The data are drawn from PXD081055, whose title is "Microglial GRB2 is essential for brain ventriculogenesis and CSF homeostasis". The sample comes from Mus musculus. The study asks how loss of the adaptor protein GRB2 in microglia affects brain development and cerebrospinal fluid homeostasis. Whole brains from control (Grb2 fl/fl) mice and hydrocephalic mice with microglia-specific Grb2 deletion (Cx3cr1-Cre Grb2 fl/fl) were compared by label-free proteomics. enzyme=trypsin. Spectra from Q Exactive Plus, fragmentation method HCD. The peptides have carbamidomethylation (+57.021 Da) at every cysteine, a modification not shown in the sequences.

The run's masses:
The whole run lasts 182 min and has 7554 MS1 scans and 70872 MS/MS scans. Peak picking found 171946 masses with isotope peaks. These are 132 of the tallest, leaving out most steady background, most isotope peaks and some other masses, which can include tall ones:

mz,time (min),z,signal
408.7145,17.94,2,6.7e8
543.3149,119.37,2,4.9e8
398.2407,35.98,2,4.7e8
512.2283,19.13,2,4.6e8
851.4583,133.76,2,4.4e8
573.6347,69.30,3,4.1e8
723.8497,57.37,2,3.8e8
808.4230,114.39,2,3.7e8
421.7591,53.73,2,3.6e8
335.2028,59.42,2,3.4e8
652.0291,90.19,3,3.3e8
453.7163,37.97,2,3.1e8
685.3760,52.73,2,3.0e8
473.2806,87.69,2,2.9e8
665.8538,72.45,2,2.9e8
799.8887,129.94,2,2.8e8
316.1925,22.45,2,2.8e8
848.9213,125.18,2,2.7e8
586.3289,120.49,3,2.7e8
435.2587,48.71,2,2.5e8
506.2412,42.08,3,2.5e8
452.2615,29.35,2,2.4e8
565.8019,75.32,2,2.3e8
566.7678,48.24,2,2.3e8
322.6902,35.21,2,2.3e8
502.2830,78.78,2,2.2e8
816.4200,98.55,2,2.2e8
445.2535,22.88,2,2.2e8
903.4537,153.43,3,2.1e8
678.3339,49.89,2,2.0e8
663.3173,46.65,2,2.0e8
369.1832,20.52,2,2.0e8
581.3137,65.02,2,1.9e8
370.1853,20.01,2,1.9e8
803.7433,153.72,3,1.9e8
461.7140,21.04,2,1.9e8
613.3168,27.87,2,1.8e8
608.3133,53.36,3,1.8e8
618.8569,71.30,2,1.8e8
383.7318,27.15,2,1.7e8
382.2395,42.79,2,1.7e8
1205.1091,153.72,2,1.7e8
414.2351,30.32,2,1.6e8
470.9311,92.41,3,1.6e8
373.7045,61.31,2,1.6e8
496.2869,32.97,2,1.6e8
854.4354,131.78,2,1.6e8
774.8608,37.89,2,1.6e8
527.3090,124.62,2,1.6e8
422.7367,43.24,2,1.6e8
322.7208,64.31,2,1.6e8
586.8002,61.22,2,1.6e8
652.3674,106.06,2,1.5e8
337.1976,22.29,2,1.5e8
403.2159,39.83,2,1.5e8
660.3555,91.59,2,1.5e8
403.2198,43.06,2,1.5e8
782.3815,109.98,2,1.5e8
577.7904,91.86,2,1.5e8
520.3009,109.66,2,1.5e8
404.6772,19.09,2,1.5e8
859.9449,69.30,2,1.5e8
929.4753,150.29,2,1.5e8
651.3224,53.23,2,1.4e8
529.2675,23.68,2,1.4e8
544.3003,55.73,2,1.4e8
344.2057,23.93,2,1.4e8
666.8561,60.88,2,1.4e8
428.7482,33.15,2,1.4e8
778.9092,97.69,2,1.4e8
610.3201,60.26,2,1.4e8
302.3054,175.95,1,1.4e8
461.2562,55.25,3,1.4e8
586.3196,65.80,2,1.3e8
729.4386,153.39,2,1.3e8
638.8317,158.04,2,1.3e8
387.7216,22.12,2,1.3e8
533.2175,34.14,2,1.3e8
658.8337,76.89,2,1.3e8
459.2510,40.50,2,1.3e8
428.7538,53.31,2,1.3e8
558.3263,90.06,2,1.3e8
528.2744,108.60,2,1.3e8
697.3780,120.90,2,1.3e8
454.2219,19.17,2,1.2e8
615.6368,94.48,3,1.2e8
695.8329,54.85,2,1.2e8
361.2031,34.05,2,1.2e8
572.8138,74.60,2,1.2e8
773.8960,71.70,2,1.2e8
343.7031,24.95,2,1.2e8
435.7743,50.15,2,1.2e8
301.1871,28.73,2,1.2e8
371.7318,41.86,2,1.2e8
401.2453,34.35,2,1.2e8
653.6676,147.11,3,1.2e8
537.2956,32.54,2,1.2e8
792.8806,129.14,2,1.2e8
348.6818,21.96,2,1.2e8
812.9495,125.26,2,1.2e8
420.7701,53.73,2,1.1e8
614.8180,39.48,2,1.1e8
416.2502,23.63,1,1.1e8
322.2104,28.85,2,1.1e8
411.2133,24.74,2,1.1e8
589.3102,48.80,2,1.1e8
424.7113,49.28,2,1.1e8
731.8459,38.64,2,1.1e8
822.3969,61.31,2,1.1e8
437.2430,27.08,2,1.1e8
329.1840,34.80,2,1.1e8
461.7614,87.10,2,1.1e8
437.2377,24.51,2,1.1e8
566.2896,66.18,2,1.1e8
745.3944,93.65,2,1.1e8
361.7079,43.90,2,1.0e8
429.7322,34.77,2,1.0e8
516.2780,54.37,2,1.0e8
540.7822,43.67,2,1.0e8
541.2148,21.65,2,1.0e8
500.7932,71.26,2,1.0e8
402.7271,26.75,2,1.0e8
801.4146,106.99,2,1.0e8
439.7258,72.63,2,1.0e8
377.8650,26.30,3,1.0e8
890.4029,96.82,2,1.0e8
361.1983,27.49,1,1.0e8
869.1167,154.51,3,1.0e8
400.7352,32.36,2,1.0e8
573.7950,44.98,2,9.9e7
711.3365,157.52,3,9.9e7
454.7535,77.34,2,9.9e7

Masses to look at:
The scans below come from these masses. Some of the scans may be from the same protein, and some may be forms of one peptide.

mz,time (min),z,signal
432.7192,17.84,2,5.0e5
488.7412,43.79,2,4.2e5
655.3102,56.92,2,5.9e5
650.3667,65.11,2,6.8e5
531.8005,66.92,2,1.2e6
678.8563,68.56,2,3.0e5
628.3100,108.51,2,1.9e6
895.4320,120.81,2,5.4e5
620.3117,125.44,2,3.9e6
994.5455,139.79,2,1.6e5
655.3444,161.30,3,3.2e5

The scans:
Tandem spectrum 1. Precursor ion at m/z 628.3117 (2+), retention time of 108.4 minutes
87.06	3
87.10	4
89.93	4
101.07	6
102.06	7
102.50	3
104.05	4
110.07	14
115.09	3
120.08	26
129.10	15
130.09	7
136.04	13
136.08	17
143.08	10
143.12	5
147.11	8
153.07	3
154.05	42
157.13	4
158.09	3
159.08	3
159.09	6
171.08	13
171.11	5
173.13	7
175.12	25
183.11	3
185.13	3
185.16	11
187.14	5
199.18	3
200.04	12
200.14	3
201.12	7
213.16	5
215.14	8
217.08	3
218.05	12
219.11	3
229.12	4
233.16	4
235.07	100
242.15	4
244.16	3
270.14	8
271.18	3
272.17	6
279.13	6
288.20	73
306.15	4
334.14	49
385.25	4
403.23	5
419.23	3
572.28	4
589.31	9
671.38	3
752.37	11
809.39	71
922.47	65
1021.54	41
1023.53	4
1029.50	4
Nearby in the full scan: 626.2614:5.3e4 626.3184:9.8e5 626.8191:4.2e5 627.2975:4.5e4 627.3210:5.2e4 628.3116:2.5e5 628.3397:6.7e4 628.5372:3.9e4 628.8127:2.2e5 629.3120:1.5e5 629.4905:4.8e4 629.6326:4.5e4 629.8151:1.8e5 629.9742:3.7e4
Peak identities:
175.12 y1
288.20 y2
403.23 y3
589.31 y4
752.37 y5
809.39 y6
922.47 y7
1021.54 y8
235.07 b2
334.14 b3
158.09 y1-NH3
271.18 y2-NH3
572.28 y4-NH3
171.08 b2-CH4SO
270.14 b3-CH4SO
306.15 a3
143.12 int LG-CO
171.11 int LG
185.16 int VL-CO
201.12 int DI-CO
213.16 int VL
229.12 int DI
104.05 immonium M
136.08 immonium Y
159.09 immonium W
Match: SM(+15.99)VLGYWDIR
Assignment confidence: secure, 99%
From: Glutathione S-transferase Mu 5 (Gstm5, P48774)

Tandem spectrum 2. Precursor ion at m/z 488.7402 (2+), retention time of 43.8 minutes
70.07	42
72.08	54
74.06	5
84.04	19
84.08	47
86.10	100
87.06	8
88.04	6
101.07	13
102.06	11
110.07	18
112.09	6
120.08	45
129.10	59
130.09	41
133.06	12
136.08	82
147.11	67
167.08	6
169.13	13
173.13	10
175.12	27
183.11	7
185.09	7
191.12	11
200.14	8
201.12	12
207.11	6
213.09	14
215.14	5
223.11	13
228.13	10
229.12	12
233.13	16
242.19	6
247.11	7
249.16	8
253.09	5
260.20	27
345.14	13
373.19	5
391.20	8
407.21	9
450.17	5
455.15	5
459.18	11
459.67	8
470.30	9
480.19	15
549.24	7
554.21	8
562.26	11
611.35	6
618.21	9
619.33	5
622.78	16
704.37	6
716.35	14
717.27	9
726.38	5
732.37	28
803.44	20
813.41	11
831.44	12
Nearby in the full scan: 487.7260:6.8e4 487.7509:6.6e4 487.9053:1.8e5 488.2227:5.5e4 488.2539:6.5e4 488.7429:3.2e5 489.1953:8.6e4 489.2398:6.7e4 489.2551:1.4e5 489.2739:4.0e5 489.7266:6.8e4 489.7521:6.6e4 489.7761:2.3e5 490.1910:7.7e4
Peak identities: none made
Match: no peptide assigned

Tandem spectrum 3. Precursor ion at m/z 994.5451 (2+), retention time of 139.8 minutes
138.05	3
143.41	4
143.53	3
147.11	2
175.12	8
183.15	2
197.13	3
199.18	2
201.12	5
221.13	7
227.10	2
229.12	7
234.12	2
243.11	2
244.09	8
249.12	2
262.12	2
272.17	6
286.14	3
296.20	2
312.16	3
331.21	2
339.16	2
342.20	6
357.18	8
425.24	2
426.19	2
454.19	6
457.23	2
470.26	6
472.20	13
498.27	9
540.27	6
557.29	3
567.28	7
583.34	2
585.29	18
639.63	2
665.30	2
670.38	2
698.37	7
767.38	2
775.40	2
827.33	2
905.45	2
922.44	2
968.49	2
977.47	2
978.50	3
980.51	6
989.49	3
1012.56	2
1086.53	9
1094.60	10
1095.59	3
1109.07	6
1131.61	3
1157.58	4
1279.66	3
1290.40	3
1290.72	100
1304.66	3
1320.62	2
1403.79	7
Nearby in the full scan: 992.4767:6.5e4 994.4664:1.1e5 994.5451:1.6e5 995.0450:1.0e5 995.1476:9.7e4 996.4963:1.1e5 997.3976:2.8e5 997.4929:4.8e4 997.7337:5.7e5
Peak identities:
175.12 y1
331.21 y3
498.27 y10++
1094.60 y11
1290.72 y13
1403.79 y14
244.09 b3
357.18 b4
472.20 b5
585.29 b6
698.37 b7
978.50 y10-NH3
339.16 b4-H2O
454.19 b5-H2O
567.28 b6-H2O
557.29 a6
197.13 int PV
201.12 int LD-CO
229.12 int LD
243.11 int ANG
286.14 int GLD
342.20 int LDL
Match: DAGLDLLPVVPPANGVEGVR
Assignment confidence: probable, 90%
From: RING finger protein 214 (Rnf214, Q8BFU3)

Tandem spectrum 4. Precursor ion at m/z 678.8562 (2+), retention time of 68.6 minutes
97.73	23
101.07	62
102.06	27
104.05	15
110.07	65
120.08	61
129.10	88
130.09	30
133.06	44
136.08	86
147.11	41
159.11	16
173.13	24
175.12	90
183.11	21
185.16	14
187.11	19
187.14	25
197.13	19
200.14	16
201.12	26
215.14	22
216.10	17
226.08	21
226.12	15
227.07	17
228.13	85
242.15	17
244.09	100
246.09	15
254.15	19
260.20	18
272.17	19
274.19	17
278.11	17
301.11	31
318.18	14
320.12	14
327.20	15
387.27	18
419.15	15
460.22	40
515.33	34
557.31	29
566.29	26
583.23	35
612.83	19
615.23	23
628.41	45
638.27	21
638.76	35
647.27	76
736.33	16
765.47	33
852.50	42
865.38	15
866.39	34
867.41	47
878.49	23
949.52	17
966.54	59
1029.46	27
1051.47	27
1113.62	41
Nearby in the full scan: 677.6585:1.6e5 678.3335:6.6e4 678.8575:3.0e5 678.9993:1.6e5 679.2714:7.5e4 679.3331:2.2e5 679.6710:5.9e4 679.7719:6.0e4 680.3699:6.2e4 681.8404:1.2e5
Peak identities:
175.12 y1
274.19 y2
387.27 y3
515.33 y4
628.41 y5
765.47 y6
852.50 y7
966.54 y8
1113.62 y9
557.31 y9++
244.09 b2
949.52 y8-NH3
612.83 y10-NH3++
226.08 b2-H2O
227.07 b2-NH3
216.10 a2
101.07 immonium Q
110.07 immonium H
120.08 immonium F
Match: DQFNSHIQLVR
Assignment confidence: secure, 99%
From: RING finger protein 214 (Rnf214, Q8BFU3)

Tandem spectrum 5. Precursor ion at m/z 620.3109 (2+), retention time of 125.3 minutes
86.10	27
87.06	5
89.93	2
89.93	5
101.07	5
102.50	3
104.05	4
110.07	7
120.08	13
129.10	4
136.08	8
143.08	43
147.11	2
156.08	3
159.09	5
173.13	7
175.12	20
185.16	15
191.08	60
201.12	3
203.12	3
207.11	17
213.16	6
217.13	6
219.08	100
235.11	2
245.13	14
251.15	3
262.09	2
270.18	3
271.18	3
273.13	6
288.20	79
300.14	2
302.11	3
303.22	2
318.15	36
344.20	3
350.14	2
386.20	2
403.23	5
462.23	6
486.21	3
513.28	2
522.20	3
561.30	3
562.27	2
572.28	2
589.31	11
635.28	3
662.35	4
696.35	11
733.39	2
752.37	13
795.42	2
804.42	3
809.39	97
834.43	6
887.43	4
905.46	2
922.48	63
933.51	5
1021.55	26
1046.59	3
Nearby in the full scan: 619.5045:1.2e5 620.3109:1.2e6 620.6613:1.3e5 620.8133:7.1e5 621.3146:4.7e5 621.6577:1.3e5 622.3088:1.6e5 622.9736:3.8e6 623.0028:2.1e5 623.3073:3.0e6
Against scan 1, this peptide measures about 16.00 Da lighter. Shared peaks include that scan's y1, y2, y3, y4, y5, y6, y7 and y8. Shifted by that mass: that scan's b3 to 318.15.
Peak identities:
175.12 y1
288.20 y2
403.23 y3
589.31 y4
752.37 y5
809.39 y6
922.48 y7
1021.55 y8
219.08 b2
318.15 b3
271.18 y2-NH3
386.20 y3-NH3
572.28 y4-NH3
905.46 y7-NH3
300.14 b3-H2O
191.08 a2
185.16 int VL-CO
213.16 int VL
270.18 int VLG
302.11 int WD
344.20 int MVL
522.20 int GYWD
86.10 immonium L/I
104.05 immonium M
136.08 immonium Y
159.09 immonium W
Match: SMVLGYWDIR
Assignment confidence: secure, 99%
From: Glutathione S-transferase Mu 5 (Gstm5, P48774)

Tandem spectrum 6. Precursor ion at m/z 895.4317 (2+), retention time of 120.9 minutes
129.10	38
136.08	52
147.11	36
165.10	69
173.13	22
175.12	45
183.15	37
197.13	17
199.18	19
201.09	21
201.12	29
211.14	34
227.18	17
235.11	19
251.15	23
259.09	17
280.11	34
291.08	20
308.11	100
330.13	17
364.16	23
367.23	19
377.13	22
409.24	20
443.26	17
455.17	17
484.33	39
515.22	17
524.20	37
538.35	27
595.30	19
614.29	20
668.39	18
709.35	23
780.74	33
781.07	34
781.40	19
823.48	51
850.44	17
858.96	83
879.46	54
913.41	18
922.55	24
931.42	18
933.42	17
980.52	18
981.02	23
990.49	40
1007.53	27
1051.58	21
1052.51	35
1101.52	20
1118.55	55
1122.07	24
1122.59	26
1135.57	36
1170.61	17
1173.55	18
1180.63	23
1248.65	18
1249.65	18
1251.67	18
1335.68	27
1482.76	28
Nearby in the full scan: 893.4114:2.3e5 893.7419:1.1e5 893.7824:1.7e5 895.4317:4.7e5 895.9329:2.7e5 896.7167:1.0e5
Peak identities:
147.11 y1
409.24 y3
595.30 y5
709.35 y6
879.46 y8
1135.57 y10
1248.65 y11
1335.68 y12
1482.76 y13
308.11 b2
455.17 b3
129.10 y1-H2O
990.49 y9-NH3
1118.55 y10-NH3
524.20 b4-H2O
280.11 a2
136.08 immonium Y
1249.65 y11 isotope
Match: FCFSIQQGLNADYVK
Assignment confidence: secure, 99%
From: CD99 antigen-like protein 2 (Cd99l2, Q8BIF0)

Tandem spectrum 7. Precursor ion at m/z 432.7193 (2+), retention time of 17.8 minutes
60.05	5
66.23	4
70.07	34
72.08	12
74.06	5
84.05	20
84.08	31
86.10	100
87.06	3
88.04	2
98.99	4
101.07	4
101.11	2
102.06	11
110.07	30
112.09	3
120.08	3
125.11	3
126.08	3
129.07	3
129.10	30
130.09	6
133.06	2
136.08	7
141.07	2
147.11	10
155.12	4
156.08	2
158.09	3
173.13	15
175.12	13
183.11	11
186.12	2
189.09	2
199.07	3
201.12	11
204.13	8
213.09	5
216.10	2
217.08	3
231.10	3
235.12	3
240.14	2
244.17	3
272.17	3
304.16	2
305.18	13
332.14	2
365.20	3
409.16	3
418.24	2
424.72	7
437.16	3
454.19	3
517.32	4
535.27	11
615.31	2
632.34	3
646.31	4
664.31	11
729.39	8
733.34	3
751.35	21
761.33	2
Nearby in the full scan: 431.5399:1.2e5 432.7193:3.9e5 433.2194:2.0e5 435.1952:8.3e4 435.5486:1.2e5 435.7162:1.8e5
Peak identities:
147.11 y1
204.13 y2
305.18 y3
535.27 y5
664.31 y6
751.35 y7
201.12 b2
129.10 y1-H2O
130.09 y1-NH3
186.12 y2-H2O
646.31 y6-H2O
733.34 y7-H2O
183.11 b2-H2O
173.13 a2
189.09 int SE-CO
199.07 int SE-H2O
213.09 int ET-H2O
217.08 int SE
231.10 int ET
60.05 immonium S
74.06 immonium T
84.05 immonium E-H2O
84.08 immonium K-NH3
86.10 immonium L/I
101.11 immonium K
102.06 immonium E
Match: LSETETGK
Assignment confidence: secure, 99%
From: D-aminoacyl-tRNA deacylase 2 (Dtd2, Q8BHA3)

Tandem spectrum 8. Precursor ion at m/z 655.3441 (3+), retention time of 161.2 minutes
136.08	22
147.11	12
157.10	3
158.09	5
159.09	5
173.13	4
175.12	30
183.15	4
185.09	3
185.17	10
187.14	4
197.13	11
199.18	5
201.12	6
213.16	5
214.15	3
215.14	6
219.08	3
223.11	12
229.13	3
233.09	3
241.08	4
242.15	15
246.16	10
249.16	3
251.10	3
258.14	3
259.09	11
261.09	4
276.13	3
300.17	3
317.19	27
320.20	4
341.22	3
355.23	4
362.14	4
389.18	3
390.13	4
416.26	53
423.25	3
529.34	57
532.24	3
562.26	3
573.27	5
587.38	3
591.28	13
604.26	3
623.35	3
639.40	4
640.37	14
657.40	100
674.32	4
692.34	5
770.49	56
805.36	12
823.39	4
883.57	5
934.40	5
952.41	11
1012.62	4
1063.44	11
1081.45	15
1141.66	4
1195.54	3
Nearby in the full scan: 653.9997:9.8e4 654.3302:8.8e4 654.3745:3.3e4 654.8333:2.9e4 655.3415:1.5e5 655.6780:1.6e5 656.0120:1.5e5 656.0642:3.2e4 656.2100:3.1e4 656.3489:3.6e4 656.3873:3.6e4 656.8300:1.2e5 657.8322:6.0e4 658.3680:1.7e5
Peak identities:
175.12 y1
246.16 y2
317.19 y3
416.26 y4
529.34 y5
657.40 y6
770.49 y7
883.57 y8
1012.62 y9
1141.66 y10
591.28 b6
692.34 b7
952.41 b9
1081.45 b10
158.09 y1-NH3
229.13 y2-NH3
300.17 y3-NH3
640.37 y6-NH3
185.09 b2-H2O
573.27 b6-H2O
674.32 b7-H2O
805.36 b8-H2O
934.40 b9-H2O
1063.44 b10-H2O
185.17 int LV-CO
187.14 int LT-CO
197.13 int LT-H2O
213.16 int LV
214.15 int IQ-CO
215.14 int LT
219.08 int M(+15.99)A
233.09 int TM
241.08 int EE-H2O
242.15 int IQ
259.09 int EE
261.09 int ME
341.22 int QLV
355.23 int LIQ
362.14 int TME
390.13 int MEE
Match: TTM(+15.99)AGLTMEELIQLVAAR
Assignment confidence: secure, 99%
From: RING finger protein 214 (Rnf214, Q8BFU3)

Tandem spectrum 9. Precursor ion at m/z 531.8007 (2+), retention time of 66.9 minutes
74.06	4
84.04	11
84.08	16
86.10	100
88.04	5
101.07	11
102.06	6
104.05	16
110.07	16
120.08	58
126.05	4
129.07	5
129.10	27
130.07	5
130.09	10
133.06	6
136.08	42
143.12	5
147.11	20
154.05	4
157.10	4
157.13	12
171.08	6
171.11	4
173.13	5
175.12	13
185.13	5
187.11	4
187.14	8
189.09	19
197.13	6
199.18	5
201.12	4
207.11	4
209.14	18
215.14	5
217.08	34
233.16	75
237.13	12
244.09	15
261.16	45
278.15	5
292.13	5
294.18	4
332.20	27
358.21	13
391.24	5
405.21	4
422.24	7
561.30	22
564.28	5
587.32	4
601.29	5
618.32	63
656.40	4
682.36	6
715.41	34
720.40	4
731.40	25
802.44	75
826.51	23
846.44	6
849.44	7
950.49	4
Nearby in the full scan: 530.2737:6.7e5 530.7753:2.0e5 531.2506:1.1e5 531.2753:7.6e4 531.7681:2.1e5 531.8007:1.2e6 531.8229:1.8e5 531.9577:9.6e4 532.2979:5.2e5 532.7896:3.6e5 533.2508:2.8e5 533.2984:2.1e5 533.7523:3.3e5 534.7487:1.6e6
Peak identities:
175.12 y1
561.30 y5
618.32 y6
731.40 y7
802.44 y8
261.16 b2
332.20 b3
601.29 y6-NH3
233.16 a2
143.12 int IG-CO
157.13 int IA-CO
171.08 int ST-H2O
171.11 int IG
185.13 int IA
189.09 int ST
74.06 immonium T
86.10 immonium L/I
120.08 immonium F
Match: FIAIGPSTTR
Assignment confidence: secure, 99%
From: Uroporphyrinogen-III synthase (Uros, P51163)

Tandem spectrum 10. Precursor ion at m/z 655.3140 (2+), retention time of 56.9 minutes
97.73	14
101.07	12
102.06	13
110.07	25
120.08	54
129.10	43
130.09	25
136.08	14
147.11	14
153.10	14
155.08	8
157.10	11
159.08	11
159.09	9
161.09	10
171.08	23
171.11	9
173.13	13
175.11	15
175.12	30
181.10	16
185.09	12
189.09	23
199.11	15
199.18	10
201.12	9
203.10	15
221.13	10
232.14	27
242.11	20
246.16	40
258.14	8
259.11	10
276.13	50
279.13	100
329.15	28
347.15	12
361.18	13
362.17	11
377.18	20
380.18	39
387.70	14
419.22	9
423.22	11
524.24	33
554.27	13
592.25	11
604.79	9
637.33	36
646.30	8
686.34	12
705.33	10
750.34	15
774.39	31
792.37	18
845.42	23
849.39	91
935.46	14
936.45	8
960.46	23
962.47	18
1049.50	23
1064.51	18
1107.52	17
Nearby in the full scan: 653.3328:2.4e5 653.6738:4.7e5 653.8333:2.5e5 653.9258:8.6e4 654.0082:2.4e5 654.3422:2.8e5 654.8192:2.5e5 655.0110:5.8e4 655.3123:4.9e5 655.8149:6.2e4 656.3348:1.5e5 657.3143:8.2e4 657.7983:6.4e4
Peak identities:
175.12 y1
232.14 y2
361.18 y3
524.24 y4
637.33 y5
774.39 y6
387.70 y6++
845.42 y7
423.22 y7++
960.46 y8
1107.52 y9
554.27 y9++
604.79 y10++
203.10 b2
185.09 b2-H2O
175.11 a2
646.30 precursor-H2O++
102.06 immonium E
110.07 immonium H
120.08 immonium F
136.08 immonium Y
Match: TTFDAHIYEGR
Assignment confidence: secure, 99%
From: Protein kinase C delta type (Prkcd, P28867)
Looks chimeric with: TSASIGSLCADAR (2+, m/z 654.81): b2 189.09, y2 246.16, b4 347.15, y5 592.25, y6 705.33, y7 792.37, y8 849.39, y9 962.47, y10 1049.50

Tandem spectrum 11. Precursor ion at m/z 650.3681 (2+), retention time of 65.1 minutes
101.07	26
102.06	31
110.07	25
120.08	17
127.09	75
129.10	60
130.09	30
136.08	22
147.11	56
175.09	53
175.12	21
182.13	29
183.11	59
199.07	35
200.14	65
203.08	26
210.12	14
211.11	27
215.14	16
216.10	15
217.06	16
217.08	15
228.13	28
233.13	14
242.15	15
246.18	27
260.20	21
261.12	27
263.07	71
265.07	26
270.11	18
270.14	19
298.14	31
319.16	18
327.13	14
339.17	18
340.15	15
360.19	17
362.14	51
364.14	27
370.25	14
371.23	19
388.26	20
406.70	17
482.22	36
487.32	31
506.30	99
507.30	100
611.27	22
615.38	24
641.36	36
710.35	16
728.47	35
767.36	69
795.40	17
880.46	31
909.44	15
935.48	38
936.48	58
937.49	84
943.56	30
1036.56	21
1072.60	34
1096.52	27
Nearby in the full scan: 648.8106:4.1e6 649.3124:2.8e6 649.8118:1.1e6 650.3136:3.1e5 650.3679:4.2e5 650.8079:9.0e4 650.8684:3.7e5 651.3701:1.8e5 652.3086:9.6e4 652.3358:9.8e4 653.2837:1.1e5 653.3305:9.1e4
Peak identities:
147.11 y1
260.20 y2
388.26 y3
487.32 y4
615.38 y5
728.47 y6
943.56 y8
1072.60 y9
228.13 b2
129.10 y1-H2O
130.09 y1-NH3
370.25 y3-H2O
371.23 y3-NH3
210.12 b2-H2O
211.11 b2-NH3
339.17 b3-H2O
340.15 b3-NH3
795.40 b7-H2O
101.07 a1
200.14 a2
641.36 precursor-H2O++
102.06 immonium E
Match: QVESQLQVQLK
Assignment confidence: secure, 99%
From: RING finger protein 214 (Rnf214, Q8BFU3)
Looks chimeric with: AMDTLGVEYGDK (2+, m/z 649.80): b2 203.08, y3 319.16, y4 482.22, y5 611.27, y7 767.36, y10 1096.52

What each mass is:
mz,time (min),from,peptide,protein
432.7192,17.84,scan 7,LSETETGK,Dtd2
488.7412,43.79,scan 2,unlabelled,-
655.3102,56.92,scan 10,TTFDAHIYEGR,Prkcd
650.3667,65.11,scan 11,QVESQLQVQLK,Rnf214
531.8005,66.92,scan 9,FIAIGPSTTR,Uros
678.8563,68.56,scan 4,DQFNSHIQLVR,Rnf214
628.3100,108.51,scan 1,SM(+15.99)VLGYWDIR,Gstm5
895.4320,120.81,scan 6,FCFSIQQGLNADYVK,Cd99l2
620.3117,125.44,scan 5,SMVLGYWDIR,Gstm5
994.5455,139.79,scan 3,DAGLDLLPVVPPANGVEGVR,Rnf214
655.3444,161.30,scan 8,TTM(+15.99)AGLTMEELIQLVAAR,Rnf214

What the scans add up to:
- Scans 3, 4, 8 and 11: 4 peptides of RING finger protein 214 (Rnf214, Q8BFU3). These scans cover residues 166-185, 249-259, 413-423 and 586-603 of its 668 residues.